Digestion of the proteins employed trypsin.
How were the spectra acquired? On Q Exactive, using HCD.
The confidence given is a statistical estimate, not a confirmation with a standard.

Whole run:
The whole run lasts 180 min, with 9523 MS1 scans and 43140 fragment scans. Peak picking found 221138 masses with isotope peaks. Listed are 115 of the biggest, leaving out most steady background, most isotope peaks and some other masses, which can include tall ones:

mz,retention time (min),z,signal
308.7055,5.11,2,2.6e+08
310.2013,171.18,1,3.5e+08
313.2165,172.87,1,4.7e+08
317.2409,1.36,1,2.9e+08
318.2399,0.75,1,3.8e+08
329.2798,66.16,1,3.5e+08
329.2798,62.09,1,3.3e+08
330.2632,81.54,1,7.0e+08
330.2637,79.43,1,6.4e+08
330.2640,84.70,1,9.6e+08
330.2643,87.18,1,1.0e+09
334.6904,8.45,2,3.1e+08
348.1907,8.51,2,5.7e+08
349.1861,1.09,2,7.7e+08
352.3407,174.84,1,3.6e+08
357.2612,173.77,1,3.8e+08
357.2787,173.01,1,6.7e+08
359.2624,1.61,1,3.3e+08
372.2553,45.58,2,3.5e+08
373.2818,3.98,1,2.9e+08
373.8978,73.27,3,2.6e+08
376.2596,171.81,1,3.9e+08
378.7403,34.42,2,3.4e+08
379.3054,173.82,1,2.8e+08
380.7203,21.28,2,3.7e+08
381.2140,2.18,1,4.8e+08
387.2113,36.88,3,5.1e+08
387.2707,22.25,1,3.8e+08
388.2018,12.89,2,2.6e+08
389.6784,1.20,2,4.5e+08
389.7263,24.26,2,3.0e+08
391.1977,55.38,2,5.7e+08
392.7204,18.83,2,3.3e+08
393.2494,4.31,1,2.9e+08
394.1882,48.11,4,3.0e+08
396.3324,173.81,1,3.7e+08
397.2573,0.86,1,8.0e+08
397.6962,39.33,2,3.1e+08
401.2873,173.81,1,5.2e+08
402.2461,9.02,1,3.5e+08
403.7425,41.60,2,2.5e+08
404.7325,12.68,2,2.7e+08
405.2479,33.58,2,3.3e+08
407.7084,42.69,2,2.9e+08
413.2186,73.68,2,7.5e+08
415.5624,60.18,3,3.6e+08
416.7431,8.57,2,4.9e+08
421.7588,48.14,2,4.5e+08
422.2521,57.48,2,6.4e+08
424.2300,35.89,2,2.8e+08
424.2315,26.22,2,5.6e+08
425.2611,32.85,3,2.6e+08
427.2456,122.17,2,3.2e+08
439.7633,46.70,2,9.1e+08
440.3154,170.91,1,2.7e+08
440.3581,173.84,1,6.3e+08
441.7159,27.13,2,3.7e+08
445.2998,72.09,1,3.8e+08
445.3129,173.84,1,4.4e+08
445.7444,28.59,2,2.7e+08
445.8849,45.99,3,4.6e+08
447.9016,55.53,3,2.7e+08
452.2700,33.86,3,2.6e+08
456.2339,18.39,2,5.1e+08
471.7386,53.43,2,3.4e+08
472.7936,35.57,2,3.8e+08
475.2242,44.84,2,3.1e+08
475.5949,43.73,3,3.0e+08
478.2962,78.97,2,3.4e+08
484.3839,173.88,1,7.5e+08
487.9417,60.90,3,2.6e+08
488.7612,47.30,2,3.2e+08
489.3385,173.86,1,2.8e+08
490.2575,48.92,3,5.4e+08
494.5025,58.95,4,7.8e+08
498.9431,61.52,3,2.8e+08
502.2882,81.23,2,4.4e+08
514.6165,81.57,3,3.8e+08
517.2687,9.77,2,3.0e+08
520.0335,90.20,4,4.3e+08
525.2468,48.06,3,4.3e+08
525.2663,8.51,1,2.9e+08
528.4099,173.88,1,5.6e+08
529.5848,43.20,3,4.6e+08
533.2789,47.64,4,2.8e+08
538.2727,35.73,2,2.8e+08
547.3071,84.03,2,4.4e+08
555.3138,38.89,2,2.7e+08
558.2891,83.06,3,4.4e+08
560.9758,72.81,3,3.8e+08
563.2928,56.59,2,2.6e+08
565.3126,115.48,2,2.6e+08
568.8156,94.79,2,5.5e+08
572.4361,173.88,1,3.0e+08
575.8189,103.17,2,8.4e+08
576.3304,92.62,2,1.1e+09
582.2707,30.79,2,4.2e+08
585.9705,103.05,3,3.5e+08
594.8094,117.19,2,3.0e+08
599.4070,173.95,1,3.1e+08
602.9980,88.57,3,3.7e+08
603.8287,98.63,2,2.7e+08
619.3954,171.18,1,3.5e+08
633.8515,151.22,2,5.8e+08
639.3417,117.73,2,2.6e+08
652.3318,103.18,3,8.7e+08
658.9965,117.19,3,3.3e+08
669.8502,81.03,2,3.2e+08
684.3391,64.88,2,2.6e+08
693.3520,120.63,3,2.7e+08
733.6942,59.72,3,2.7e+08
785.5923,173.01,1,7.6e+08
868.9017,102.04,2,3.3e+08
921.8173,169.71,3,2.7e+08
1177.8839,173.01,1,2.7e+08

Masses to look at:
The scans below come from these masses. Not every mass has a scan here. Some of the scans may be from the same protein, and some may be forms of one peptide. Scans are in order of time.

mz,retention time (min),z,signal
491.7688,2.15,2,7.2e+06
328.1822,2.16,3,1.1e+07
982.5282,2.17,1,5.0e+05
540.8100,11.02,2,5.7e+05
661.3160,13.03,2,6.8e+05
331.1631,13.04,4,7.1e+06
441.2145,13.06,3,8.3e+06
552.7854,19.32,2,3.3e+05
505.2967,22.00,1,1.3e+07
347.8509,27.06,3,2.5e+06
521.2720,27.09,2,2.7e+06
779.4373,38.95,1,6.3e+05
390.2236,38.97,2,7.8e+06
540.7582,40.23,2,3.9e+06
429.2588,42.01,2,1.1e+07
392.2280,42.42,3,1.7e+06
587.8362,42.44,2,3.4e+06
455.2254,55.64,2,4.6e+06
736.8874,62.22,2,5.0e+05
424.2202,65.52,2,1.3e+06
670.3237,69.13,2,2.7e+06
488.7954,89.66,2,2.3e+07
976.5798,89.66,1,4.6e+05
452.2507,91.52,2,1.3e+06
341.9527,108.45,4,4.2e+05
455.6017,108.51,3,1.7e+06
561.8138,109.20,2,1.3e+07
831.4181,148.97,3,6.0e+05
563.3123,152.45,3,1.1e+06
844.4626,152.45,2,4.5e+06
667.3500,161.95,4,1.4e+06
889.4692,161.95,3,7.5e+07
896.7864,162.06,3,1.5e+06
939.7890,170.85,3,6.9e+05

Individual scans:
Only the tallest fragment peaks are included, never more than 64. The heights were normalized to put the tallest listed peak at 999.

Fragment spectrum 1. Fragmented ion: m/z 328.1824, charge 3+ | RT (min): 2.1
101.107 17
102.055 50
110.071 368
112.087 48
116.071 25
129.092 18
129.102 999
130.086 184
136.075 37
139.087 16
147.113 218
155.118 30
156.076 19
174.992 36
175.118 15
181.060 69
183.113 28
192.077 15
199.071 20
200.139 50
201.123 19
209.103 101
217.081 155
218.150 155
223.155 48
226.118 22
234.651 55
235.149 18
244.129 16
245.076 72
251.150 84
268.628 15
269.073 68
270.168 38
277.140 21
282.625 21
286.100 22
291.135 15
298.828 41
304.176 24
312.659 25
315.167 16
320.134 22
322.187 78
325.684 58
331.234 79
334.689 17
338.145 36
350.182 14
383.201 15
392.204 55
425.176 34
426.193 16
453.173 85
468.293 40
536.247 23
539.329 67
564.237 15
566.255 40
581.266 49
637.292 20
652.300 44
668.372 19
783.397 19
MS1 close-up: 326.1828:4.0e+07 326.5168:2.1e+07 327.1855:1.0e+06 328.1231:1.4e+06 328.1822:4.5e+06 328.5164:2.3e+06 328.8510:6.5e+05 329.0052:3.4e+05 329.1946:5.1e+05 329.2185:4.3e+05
Potential peptides:
#1 KAGEEHLAK 0.99
Peak identities:
129.102: y1-18
110.071: immonium H
147.113: y1
130.086: y1-17
218.150: y2
453.173: internal GEEH
331.234: y3
322.187: internal HLA
234.651: y4(2+)
392.204: y7(2+)
200.139: b2
102.055: immonium E
652.300: b6
468.293: y4
183.113: b2-17
783.397: y7
201.123: y2-17
101.107: a1
383.201: b7(2+)

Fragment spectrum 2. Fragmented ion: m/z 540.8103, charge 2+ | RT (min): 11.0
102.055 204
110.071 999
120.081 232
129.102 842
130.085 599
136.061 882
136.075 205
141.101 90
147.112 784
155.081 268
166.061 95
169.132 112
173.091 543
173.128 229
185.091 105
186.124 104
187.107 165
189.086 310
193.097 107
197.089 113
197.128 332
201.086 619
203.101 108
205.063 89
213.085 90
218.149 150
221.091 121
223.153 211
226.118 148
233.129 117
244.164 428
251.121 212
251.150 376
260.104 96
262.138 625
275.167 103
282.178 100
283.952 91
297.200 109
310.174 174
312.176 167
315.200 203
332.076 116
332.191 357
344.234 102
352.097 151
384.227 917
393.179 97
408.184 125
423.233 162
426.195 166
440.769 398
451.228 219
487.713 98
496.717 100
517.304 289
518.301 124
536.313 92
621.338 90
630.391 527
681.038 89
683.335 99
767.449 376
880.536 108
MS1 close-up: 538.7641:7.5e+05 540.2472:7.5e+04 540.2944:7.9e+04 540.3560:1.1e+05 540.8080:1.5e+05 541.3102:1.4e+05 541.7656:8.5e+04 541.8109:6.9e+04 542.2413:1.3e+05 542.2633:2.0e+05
Potential peptides:
#1 AELHLK(cam)GGAK 0.75
#2 other 0.25
Peak identities:
110.071: immonium H
384.227: y7(2+)
129.102: y1-18
147.112: y1
201.086: b2
130.085: y1-17
173.091: a2
630.391: y6
440.769: y8(2+)
767.449: y7
251.150: internal LH
332.191: y4
517.304: y5
451.228: b4
223.153: internal LH-28
102.055: immonium E
423.233: b8-18(2+)
218.149: y2
880.536: y8
275.167: y3

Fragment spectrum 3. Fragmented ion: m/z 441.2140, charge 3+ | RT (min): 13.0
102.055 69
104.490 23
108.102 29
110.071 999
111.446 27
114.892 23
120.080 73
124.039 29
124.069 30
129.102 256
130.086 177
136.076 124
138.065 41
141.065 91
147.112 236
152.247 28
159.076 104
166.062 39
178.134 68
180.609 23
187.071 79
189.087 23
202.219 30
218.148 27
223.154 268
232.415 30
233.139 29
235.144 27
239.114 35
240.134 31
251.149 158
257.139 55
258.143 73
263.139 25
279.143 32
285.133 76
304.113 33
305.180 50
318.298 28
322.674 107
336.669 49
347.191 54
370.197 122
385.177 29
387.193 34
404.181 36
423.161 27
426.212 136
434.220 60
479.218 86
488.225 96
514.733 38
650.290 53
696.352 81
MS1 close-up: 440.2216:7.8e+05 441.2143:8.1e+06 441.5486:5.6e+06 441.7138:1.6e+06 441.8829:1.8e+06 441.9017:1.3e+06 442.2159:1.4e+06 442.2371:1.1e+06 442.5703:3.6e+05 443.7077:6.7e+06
Potential peptides:
#1 HIHFHTSDAEK 0.95
Peak identities:
110.071: immonium H
223.154: a2
129.102: y1-18
147.112: y1
130.086: y1-17
251.149: b2
370.197: b3-18
159.076: internal DA-28
488.225: b8(2+)
479.218: b8-18(2+)
187.071: internal DA
285.133: internal HF
258.143: y2-18
120.080: immonium F
102.055: immonium E
257.139: internal HF-28
347.191: y3
650.290: y6
336.669: b5(2+)
514.733: b9-18(2+)
239.114: internal HT
387.193: b6(2+)
304.113: internal TSD
385.177: y7-18(2+)
233.139: b2-18
189.087: internal TS

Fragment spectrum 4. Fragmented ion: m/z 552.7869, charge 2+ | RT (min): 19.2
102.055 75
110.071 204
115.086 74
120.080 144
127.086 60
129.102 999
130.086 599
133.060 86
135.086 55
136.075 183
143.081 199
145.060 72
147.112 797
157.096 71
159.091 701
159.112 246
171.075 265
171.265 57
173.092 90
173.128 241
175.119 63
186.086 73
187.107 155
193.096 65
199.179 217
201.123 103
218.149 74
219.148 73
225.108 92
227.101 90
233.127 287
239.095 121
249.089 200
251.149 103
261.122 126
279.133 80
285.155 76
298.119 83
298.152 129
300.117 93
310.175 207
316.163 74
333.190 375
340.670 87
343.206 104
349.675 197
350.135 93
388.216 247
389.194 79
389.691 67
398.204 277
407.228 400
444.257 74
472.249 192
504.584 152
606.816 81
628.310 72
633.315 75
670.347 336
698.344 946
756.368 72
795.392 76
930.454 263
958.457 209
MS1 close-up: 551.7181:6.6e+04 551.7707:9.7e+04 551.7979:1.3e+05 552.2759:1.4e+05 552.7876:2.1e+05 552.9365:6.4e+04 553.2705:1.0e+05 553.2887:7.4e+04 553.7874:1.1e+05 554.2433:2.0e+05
Potential peptides:
#1 SVREPEPYK 0.99
Peak identities:
129.102: y1-18
698.344: b6
147.112: y1
130.086: y1-17
407.228: y3
670.347: a6
233.127: internal PY-28
398.204: b7(2+)
159.112: a2
958.457: b8
310.175: y2
349.675: b6(2+)
472.249: b4
136.075: immonium Y
187.107: b2
261.122: internal PY
343.206: b3
227.101: internal EP
340.670: b6-18(2+)
389.194: b7-18(2+)
795.392: b7
285.155: b5(2+)
102.055: immonium E
633.315: y5
444.257: a4
389.691: b7-17(2+)

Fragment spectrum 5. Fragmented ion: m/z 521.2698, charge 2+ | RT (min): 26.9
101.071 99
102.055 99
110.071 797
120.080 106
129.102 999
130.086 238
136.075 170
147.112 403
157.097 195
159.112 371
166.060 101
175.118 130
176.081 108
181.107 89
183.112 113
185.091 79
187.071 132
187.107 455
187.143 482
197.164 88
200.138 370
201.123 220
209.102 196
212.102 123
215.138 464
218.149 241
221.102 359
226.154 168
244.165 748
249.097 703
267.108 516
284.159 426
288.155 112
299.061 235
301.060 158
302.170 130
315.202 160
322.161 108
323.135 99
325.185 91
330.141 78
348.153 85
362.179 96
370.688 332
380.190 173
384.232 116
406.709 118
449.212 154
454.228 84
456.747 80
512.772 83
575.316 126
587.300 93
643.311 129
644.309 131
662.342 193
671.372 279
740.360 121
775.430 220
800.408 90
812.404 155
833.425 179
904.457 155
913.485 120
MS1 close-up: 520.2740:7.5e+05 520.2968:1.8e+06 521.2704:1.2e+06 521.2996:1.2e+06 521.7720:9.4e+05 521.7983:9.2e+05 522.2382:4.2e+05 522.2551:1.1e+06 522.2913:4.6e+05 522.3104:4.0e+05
Potential peptides:
#1 EHLSPYAPK 0.99
Peak identities:
129.102: y1-18
110.071: immonium H
244.165: y2
249.097: b2-18
267.108: b2
147.112: y1
130.086: y1-17
775.430: y7
662.342: y6
380.190: b3
136.075: immonium Y
226.154: y2-18
315.202: y3
449.212: b4-18
575.316: y5
102.055: a1
362.179: b3-18
348.153: internal SPY
456.747: y8(2+)
330.141: internal SPY-18

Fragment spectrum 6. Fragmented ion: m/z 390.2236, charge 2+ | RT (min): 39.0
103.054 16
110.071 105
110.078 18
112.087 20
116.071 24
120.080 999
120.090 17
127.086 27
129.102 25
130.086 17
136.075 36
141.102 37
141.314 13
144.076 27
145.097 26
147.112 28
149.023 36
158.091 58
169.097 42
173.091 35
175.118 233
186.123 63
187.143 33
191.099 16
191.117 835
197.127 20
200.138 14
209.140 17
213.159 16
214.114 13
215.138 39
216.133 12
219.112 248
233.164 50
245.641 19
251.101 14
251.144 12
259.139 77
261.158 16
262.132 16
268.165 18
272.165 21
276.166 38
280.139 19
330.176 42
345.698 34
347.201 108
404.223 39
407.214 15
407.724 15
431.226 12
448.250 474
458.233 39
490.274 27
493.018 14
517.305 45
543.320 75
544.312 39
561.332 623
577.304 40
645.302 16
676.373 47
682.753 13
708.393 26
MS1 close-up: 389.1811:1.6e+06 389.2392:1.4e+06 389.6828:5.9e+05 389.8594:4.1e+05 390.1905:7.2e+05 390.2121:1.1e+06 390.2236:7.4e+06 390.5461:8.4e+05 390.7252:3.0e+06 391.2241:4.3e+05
Potential peptides:
#1 AFLTATR 0.99
Peak identities:
120.080: immonium F
191.117: a2
561.332: y5
448.250: y4
219.112: b2
175.118: y1
347.201: y3
259.139: y2-17
543.320: y5-18
158.091: y1-17
233.164: internal FL-28
330.176: y3-17
215.138: internal LT
276.166: y2
173.091: internal TA
345.698: y6-18(2+)
187.143: internal LT-28
145.097: internal TA-28
272.165: y5-18(2+)
197.127: internal LT-18
112.087: immonium R-17
261.158: internal FL
431.226: y4-17

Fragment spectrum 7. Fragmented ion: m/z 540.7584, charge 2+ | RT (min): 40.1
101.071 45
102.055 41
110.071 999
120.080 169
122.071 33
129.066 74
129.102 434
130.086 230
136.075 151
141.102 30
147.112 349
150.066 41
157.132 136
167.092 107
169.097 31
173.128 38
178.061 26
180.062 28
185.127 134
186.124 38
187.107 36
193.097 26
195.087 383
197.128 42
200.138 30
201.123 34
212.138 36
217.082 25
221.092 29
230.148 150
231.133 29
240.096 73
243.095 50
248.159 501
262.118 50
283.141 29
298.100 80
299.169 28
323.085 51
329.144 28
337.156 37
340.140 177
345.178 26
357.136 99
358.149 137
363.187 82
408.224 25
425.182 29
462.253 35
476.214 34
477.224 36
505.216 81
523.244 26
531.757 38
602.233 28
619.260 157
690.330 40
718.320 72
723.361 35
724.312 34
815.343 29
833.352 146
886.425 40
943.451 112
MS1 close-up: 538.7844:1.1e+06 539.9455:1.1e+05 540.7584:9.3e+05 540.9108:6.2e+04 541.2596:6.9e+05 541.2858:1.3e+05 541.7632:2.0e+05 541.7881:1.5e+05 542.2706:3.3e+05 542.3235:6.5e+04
Potential peptides:
#1 HGYFNVDTK 0.99
Peak identities:
110.071: immonium H
248.159: y2
129.102: y1-18
195.087: b2
147.112: y1
130.086: y1-17
340.140: b3-18
120.080: immonium F
619.260: b5
136.075: immonium Y
230.148: y2-18
833.352: b7
358.149: b3
943.451: y8
167.092: a2
363.187: y3
505.216: b4
718.320: b6
262.118: internal FN
690.330: a6
886.425: y7
477.224: a4
462.253: y4
723.361: y6
476.214: internal FNVD
425.182: internal YFN
815.343: b7-18
221.092: internal GY
231.133: y2-17
602.233: b5-17
329.144: internal NVD
345.178: y3-18
193.097: internal GY-28
217.082: internal DT

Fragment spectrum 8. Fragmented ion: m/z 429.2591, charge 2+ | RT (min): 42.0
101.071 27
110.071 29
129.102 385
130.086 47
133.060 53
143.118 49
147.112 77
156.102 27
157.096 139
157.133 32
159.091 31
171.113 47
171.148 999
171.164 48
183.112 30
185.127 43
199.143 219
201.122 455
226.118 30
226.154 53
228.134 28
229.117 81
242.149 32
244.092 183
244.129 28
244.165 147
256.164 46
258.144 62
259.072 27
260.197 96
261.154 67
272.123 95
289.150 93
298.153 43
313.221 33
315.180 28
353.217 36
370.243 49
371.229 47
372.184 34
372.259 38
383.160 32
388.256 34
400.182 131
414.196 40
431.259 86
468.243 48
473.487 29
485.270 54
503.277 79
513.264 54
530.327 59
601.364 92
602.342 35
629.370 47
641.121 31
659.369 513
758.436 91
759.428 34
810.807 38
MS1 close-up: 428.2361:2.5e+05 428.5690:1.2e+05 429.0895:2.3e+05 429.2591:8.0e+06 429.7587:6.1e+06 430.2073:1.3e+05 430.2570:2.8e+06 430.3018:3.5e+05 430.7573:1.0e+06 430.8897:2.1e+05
Potential peptides:
#1 VVGVDQIK 0.99
Peak identities:
171.148: a2
659.369: y6
129.102: y1-18
199.143: b2
244.092: internal DQ
157.096: internal VG
400.182: internal GVDQ
260.197: y2
272.123: internal GVD
758.436: y7
503.277: y4
147.112: y1
485.270: y4-18
370.243: y3-18
371.229: y3-17
130.086: y1-17
256.164: b3
602.342: y5
388.256: y3
242.149: internal QI
101.071: immonium Q

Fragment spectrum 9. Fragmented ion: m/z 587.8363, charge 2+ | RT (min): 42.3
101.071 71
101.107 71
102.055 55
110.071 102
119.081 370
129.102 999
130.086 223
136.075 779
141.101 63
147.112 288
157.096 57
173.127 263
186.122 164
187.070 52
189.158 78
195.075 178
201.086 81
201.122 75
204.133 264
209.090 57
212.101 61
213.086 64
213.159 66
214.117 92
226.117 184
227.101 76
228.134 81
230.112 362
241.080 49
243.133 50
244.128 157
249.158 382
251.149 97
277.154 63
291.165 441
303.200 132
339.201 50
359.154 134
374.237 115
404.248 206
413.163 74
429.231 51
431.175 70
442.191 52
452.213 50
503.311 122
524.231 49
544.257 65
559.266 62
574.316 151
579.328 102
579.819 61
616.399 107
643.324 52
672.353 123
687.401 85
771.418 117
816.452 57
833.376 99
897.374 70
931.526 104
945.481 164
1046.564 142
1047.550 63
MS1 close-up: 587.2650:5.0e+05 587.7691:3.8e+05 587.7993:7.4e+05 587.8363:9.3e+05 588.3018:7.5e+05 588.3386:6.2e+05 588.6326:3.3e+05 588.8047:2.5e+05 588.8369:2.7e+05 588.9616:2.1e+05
Potential peptides:
#1 KDDTVIVISGK 0.99
Peak identities:
129.102: y1-18
291.165: y3
147.112: y1
204.133: y2
130.086: y1-17
404.248: y4
226.117: b2-18
186.122: y2-18
244.128: b2
1046.564: y10
359.154: b3
672.353: b6
503.311: y5
771.418: b7
616.399: y6
227.101: b2-17
101.107: a1
431.175: internal DDTV
559.266: b5
442.191: b4-18
429.231: internal DTVI

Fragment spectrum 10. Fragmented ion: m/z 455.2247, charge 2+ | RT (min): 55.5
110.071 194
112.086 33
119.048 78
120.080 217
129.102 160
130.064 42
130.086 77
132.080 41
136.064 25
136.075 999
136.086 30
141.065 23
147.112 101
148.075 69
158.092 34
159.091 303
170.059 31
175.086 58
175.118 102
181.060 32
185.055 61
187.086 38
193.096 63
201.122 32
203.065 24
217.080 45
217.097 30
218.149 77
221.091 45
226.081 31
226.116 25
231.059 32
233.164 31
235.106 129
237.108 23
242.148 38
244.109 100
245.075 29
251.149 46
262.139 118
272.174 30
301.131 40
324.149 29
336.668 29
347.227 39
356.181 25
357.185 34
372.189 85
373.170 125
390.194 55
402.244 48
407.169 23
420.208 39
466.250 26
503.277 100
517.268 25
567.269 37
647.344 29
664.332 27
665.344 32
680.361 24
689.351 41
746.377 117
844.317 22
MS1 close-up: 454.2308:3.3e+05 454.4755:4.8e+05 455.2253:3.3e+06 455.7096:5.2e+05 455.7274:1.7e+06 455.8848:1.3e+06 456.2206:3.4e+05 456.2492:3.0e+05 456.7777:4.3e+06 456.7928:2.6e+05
Potential peptides:
#1 YGWIQDK 0.99
Peak identities:
136.075: immonium Y
159.091: immonium W
129.102: y1-18
373.170: y3-17
262.139: y2
746.377: y6
147.112: y1
503.277: y4
372.189: y3-18
130.086: y1-17
193.096: a2
390.194: y3
221.091: b2
689.351: y5
242.148: internal IQ
336.668: y5-17(2+)
407.169: b3

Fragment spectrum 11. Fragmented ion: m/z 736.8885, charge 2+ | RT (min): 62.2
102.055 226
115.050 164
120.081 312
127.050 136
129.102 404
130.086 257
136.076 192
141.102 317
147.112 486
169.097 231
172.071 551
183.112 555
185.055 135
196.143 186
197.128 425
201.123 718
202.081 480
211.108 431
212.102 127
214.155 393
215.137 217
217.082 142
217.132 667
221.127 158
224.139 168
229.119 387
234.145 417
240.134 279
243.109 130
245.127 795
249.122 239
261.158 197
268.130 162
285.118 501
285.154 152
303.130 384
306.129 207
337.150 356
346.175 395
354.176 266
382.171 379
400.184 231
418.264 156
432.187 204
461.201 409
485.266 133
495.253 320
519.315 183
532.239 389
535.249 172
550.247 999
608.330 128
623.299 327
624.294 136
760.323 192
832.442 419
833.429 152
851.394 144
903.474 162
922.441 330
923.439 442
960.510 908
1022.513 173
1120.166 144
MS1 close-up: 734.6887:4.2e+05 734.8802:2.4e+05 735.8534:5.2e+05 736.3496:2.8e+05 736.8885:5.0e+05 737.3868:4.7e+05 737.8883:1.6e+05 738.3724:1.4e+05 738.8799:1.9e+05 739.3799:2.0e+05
Potential peptides:
#1 EVGNIGAGNAATALSK 0.99
Peak identities:
960.510: y11
201.123: a2
147.112: y1
211.108: b2-18
832.442: y9
234.145: y2
129.102: y1-18
229.119: b2
382.171: b4-18
495.253: b5-18
130.086: y1-17
400.184: b4
102.055: a1
519.315: y5
903.474: y10
268.130: b3-18
418.264: y4
285.154: internal GNI
624.294: b7-17
243.109: internal AGN

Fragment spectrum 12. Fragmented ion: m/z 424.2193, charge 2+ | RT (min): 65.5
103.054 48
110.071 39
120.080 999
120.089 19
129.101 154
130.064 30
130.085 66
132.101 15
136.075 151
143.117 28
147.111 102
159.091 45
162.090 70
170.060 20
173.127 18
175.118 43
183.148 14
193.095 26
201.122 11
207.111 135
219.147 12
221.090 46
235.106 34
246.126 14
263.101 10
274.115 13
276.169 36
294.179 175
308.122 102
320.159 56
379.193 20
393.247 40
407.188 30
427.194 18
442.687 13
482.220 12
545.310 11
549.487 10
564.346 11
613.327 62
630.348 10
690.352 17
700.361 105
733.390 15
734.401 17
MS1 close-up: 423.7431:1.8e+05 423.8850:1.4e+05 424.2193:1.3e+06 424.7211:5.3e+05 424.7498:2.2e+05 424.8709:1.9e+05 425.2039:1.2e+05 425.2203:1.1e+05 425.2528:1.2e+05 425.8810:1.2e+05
Potential peptides:
#1 FSGYVFK 0.85
#2 other 0.15
Peak identities:
120.080: immonium F
294.179: y2
129.101: y1-18
136.075: immonium Y
207.111: a2
700.361: y6
147.111: y1
308.122: internal SGY
130.085: y1-17
613.327: y5
320.159: internal GYV
221.090: internal GY
393.247: y3
276.169: y2-18
235.106: b2
407.188: internal SGYV
193.095: internal GY-28
274.115: b3-18

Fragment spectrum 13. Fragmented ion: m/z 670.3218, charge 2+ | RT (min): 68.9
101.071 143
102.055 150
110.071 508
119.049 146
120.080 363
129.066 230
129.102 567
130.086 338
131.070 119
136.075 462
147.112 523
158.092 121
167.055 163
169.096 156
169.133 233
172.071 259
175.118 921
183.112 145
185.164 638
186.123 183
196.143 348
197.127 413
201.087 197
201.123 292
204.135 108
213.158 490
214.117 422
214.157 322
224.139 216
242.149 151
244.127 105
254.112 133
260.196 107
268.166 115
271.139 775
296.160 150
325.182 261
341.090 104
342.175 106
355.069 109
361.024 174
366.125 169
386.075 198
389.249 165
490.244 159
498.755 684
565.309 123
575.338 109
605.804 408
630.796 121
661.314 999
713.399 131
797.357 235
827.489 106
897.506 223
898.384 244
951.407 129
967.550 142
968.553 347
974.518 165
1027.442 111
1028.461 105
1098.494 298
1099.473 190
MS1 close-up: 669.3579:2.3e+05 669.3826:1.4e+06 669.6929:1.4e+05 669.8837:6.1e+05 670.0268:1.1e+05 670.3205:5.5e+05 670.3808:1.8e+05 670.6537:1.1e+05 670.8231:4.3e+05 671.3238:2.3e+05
Potential peptides:
#1 QLAETC(cam)AN(deam)YLR 0.35
#2 other 0.65
Peak identities:
661.314: precursor-18(2+)
175.118: y1
136.075: immonium Y
214.157: a2
797.357: y6
224.139: b2-18
242.149: b2
102.055: immonium E
296.160: b3-17
101.071: a1
158.092: y1-17
1027.442: y8

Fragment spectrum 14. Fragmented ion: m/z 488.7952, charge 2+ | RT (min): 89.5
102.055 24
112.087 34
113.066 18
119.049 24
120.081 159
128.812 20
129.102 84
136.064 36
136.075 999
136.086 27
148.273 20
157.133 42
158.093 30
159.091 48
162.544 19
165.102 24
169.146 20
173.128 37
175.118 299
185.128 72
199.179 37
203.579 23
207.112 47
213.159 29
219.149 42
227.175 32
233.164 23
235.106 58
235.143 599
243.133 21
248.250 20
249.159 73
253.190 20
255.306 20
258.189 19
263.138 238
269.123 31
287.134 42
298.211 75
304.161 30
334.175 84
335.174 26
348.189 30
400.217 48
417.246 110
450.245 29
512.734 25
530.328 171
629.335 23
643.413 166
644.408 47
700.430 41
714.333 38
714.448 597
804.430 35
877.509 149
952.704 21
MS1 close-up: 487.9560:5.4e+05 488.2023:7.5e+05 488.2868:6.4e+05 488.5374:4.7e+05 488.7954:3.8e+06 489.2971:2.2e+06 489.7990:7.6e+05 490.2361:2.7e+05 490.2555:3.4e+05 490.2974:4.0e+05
Potential peptides:
#1 VYALLLER 0.99
Peak identities:
136.075: immonium Y
235.143: a2
714.448: y6
175.118: y1
263.138: b2
530.328: y4
643.413: y5
877.509: y7
417.246: y3
334.175: b3
298.211: internal ALL
185.128: internal AL
235.106: internal YA
400.217: y3-17
207.112: internal YA-28
287.134: y2-17
157.133: internal AL-28
199.179: internal LL-28
112.087: immonium R-17
227.175: internal LL
304.161: y2
348.189: internal YAL
158.093: y1-17
102.055: immonium E
243.133: internal LE

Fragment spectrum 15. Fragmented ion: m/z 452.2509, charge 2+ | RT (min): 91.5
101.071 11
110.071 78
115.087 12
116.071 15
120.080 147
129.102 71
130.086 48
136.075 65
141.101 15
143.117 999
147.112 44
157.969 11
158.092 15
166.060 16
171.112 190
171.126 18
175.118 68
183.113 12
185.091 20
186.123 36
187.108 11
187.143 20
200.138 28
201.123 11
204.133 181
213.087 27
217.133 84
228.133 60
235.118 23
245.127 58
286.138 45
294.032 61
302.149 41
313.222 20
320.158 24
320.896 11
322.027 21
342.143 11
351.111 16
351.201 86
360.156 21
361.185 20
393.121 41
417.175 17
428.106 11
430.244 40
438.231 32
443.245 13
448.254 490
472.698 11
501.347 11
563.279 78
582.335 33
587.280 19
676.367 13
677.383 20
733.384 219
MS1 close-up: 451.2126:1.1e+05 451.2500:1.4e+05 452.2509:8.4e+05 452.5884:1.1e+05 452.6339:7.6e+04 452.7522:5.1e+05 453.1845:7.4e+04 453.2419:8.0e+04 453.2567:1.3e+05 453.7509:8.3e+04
Potential peptides:
#1 GLGIDPFGK 0.99
Peak identities:
143.117: a2
448.254: y4
733.384: y7
171.112: b2
204.133: y2
120.080: immonium F
351.201: y3
217.133: internal PF-28
563.279: y5
129.102: y1-18
228.133: b3
245.127: internal PF
130.086: y1-17
286.138: internal GID
147.112: y1
302.149: internal PFG
430.244: y4-18
186.123: y2-18
438.231: b5-18
200.138: a3
213.087: internal DP
360.156: internal DPF
185.091: internal DP-28
417.175: internal DPFG
676.367: y6
443.245: precursor-18(2+)
187.108: y2-17

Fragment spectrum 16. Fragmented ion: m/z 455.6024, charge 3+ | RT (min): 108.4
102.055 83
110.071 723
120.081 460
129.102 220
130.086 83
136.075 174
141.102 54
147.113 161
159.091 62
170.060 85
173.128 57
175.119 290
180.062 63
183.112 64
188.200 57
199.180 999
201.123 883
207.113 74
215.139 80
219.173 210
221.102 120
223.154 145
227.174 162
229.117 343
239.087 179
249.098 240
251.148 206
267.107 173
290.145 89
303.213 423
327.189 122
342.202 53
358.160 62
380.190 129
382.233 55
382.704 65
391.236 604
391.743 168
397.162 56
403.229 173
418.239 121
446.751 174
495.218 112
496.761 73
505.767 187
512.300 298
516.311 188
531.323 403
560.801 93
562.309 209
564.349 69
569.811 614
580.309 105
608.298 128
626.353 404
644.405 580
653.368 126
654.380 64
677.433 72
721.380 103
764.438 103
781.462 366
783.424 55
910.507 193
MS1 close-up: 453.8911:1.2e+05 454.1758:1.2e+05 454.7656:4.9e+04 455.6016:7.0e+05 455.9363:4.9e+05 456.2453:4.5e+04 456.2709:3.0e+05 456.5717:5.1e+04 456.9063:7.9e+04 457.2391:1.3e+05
Potential peptides:
#1 ILDIEHLLDRK 0.99
Peak identities:
199.180: a2
201.123: internal LD-28
110.071: immonium H
569.811: y9(2+)
391.236: y6(2+)
644.405: y5
303.213: y2
626.353: y10(2+)
531.323: y4
781.462: y6
229.117: internal LD
512.300: y8(2+)
249.098: internal EH-18
129.102: y1-18
251.148: internal HL
910.507: y7
446.751: y7-18(2+)
267.107: internal EH
227.174: b2
147.113: y1
223.154: internal HL-28
380.190: internal IEH
418.239: y3
495.218: internal DIEH
764.438: y6-17
721.380: b6
560.801: y9-18(2+)
102.055: immonium E
130.086: y1-17
358.160: internal DIE
382.233: y6-18(2+)
342.202: b3

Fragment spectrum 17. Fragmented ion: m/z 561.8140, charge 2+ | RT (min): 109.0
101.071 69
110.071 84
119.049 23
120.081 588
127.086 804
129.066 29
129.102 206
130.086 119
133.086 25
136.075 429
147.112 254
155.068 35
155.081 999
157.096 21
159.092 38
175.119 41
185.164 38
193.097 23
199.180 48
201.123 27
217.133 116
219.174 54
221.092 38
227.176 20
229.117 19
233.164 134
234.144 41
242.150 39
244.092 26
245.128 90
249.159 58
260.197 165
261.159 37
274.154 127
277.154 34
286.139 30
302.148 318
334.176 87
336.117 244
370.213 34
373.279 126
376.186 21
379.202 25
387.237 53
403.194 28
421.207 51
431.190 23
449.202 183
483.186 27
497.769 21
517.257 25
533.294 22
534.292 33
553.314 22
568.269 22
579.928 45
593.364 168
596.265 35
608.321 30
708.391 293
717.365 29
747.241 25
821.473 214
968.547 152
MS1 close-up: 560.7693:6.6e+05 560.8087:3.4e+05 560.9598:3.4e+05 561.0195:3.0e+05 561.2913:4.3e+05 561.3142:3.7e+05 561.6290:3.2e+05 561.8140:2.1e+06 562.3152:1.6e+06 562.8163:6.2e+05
Potential peptides: unknown

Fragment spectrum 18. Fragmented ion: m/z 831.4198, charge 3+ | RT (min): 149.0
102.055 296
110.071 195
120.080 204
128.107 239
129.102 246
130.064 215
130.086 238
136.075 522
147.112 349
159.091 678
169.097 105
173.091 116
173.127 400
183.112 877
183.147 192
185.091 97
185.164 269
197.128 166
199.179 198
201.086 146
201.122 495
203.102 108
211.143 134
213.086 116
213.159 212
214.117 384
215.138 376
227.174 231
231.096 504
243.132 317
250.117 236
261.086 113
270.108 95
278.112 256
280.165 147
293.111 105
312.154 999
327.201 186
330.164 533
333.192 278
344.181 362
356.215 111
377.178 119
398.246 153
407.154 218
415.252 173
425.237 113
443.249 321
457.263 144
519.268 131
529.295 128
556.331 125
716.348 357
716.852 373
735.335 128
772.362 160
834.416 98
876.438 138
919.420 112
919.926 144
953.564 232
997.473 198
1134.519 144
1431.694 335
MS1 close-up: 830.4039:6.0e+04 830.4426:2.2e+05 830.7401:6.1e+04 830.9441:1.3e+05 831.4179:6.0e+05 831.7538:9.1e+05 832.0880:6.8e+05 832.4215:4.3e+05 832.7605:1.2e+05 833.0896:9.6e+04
Potential peptides:
#1 VTEILVNYEPSLHYVSEWWK 0.99
Peak identities:
312.154: b3-18
183.112: b2-18
159.091: immonium W
330.164: b3
136.075: immonium Y
231.096: internal TE
201.122: b2
173.127: a2
214.117: internal VN
215.138: internal EI-28
716.852: y11(2+)+i
344.181: internal TEI
716.348: y11(2+)
147.112: y1
1431.694: y11
443.249: b4
243.132: internal EI
102.055: immonium E
333.192: y2
185.164: internal LV-28
278.112: internal NY
129.102: y1-18
130.086: y1-17
250.117: internal NY-28
227.174: internal IL
407.154: internal NYE
213.159: internal LV
199.179: internal IL-28
997.473: y7
110.071: immonium H
327.201: internal LVN
415.252: a4
772.362: y12-17(2+)
457.263: internal TEIL
919.926: y14(2+)+i
1134.519: y8
519.268: y3
735.335: y5
556.331: b5
377.178: internal VNY
213.086: internal TE-18
425.237: b4-18
919.420: y14(2+)
356.215: internal EIL
203.102: internal TE-28
293.111: internal YE
834.416: y6
185.091: internal PS

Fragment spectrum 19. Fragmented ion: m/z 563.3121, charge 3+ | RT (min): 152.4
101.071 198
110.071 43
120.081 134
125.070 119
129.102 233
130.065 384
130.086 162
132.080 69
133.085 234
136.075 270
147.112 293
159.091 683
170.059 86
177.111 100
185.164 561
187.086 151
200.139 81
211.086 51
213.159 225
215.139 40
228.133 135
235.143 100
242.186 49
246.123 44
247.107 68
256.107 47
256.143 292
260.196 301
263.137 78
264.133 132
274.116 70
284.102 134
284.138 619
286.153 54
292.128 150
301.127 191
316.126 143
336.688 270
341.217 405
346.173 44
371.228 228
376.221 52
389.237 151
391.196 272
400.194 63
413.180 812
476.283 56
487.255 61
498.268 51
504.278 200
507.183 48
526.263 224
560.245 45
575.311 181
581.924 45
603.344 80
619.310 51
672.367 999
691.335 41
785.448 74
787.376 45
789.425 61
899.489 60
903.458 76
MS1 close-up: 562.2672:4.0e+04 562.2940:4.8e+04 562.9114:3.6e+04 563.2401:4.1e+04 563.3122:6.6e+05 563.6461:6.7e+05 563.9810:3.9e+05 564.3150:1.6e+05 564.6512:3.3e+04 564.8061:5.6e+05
Potential peptides:
#1 LVQYVWNIPWEIK 0.99
Peak identities:
672.367: y5
413.180: internal PWE
159.091: immonium W
284.138: internal PW
185.164: a2
341.217: b3
260.196: y2
147.112: y1
256.143: internal PW-28
391.196: internal VQY
336.688: y5(2+)
136.075: immonium Y
129.102: y1-18
371.228: y3-18
213.159: b2
526.263: internal IPWE
504.278: b4
101.071: immonium Q
301.127: internal WN
575.311: y4
130.086: y1-17
389.237: y3
292.128: internal QY
316.126: internal WE
228.133: internal VQ
264.133: internal QY-28
235.143: internal YV-28
200.139: internal VQ-28
603.344: b5
263.137: internal YV
903.458: b7
785.448: y6
400.194: internal VWN
789.425: b6
487.255: b4-17
899.489: y7
476.283: a4
286.153: internal VW
242.186: y2-18

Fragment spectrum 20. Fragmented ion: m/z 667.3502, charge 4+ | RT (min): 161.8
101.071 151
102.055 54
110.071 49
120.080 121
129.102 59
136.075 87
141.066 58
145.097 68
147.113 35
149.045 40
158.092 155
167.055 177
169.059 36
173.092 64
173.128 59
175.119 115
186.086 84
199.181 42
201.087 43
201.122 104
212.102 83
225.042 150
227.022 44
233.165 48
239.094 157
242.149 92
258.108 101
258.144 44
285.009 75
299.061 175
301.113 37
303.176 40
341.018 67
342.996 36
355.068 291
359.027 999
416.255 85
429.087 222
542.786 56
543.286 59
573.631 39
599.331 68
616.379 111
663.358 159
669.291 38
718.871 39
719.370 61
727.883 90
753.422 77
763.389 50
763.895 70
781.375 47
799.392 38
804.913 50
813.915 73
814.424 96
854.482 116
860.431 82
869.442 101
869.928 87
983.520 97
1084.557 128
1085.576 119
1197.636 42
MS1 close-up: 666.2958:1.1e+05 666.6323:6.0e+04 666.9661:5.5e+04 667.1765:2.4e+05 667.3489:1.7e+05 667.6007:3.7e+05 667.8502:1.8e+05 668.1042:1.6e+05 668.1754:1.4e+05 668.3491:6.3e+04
Potential peptides:
#1 NAQDGISLIQTAEGALTETHSILQR 0.99
Peak identities:
663.358: y12(2+)
158.092: a2
101.071: immonium Q
1084.557: y9
854.482: y7
175.119: y1
616.379: y5
258.108: internal AEG
869.442: y16-17(2+)
983.520: y8
814.424: y15(2+)+i
242.149: internal GAL
727.883: y13(2+)
416.255: y3
186.086: b2
753.422: y6
813.915: y15(2+)
763.895: y14(2+)+i
599.331: y10(2+)
719.370: y13-17(2+)
543.286: y9(2+)+i
542.786: y9(2+)
102.055: immonium E
763.389: y14(2+)
804.913: y15-18(2+)
110.071: immonium H
781.375: b8-18
258.144: internal GIS
1197.636: y10
303.176: y2
718.871: y13-18(2+)
799.392: b8
669.291: b7-17
301.113: internal QDG
169.059: b2-17

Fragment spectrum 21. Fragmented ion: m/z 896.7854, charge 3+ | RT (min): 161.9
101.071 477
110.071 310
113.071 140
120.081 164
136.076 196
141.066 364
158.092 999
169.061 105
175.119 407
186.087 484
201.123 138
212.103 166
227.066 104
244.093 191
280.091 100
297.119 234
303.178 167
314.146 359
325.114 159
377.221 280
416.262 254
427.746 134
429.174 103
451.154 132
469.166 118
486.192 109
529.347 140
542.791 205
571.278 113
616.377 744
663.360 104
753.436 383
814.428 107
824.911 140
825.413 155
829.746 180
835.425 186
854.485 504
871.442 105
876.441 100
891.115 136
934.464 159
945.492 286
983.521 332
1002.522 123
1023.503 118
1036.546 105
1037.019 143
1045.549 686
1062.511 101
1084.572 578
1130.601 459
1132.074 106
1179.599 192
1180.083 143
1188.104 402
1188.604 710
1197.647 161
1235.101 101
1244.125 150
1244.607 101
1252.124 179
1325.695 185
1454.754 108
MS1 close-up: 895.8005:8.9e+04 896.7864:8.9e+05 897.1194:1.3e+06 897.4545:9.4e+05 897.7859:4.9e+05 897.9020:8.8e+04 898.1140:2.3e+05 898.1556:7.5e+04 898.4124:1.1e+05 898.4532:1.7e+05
Potential peptides: none found

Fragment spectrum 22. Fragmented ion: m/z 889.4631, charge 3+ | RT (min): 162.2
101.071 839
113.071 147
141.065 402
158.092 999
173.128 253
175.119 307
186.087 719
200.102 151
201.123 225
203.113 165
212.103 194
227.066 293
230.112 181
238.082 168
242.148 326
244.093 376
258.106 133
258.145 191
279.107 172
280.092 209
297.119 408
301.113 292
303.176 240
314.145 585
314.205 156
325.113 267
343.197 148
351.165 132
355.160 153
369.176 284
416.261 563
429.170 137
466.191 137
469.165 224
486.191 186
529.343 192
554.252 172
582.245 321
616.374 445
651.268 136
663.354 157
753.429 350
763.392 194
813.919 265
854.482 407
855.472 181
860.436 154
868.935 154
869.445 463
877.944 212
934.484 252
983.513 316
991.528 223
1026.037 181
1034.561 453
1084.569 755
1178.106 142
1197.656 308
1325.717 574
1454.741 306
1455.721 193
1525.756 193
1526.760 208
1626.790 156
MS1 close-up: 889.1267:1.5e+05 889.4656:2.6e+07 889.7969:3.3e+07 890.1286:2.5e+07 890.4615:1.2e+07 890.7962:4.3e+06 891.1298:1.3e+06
The same neutral mass as scan 20, in a different charge state and at about the same time. The peaks in common include that scan's y6, y7, y8, y9, y10, y12(2+), y14(2+) and y15(2+).
Potential peptides:
#1 NAQDGISLIQTAEGALTETHSILQR 0.99
Peak identities:
158.092: a2
101.071: immonium Q
1084.569: y9
186.087: b2
314.145: b3
1325.717: y12
416.261: y3
869.445: y16-17(2+)
1034.561: y19(2+)
616.374: y5
297.119: b3-17
854.482: y7
244.093: internal QD
753.429: y6
242.148: internal IQ
582.245: b6-17
983.513: y8
1197.656: y10
175.119: y1
1454.741: y13
301.113: internal QDG
813.919: y15(2+)
173.128: internal IS-28
934.484: y17(2+)
303.176: y2
201.123: internal IS
469.165: b5-17
877.944: y16(2+)
763.392: y14(2+)
212.103: internal QT-18
529.343: y4
258.145: internal GIS
486.191: b5
230.112: internal QT
1026.037: y19-17(2+)
663.354: y12(2+)
314.205: internal ISL
868.935: y16-18(2+)
200.102: internal AQ
343.197: internal IQT
429.170: b4
258.106: internal AEG

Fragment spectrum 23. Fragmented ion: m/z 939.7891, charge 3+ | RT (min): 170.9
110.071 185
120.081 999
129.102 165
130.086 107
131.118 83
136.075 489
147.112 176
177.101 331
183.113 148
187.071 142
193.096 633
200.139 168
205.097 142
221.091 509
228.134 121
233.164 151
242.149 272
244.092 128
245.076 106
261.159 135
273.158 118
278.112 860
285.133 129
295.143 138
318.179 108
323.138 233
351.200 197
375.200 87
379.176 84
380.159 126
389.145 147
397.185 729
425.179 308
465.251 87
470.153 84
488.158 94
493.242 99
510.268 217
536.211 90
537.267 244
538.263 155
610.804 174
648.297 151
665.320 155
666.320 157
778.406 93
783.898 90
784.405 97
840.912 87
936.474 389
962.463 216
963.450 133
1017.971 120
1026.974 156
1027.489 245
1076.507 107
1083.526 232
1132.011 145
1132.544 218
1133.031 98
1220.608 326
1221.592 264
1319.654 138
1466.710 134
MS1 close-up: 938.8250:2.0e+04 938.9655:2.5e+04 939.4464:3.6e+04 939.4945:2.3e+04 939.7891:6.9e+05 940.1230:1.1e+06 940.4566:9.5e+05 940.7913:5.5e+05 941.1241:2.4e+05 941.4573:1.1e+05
Potential peptides: no reliable match

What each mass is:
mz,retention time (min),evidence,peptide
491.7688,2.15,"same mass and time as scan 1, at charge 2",KAGEEHLAK
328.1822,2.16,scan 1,KAGEEHLAK
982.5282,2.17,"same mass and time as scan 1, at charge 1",KAGEEHLAK
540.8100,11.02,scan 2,AELHLK(cam)GGAK (uncertain)
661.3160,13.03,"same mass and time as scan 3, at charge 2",HIHFHTSDAEK
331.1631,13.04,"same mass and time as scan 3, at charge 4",HIHFHTSDAEK
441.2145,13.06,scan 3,HIHFHTSDAEK
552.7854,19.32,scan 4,SVREPEPYK
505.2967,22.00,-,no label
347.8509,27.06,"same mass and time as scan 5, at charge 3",EHLSPYAPK
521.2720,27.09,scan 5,EHLSPYAPK
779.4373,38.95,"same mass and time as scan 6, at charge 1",AFLTATR
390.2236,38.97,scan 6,AFLTATR
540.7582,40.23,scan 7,HGYFNVDTK
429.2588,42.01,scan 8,VVGVDQIK
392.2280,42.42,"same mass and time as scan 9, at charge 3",KDDTVIVISGK
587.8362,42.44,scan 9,KDDTVIVISGK
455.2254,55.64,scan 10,YGWIQDK
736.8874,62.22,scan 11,EVGNIGAGNAATALSK
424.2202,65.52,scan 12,FSGYVFK
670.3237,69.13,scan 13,QLAETC(cam)AN(deam)YLR (only a guess)
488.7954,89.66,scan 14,VYALLLER
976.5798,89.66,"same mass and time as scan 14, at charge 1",VYALLLER
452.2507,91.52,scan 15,GLGIDPFGK
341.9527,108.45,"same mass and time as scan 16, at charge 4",ILDIEHLLDRK
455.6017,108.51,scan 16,ILDIEHLLDRK
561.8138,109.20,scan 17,no label
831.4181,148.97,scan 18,VTEILVNYEPSLHYVSEWWK
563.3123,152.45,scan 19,LVQYVWNIPWEIK
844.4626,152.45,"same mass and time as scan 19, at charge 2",LVQYVWNIPWEIK
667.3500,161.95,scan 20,NAQDGISLIQTAEGALTETHSILQR
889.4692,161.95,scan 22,NAQDGISLIQTAEGALTETHSILQR
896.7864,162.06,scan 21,no label
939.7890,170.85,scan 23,no label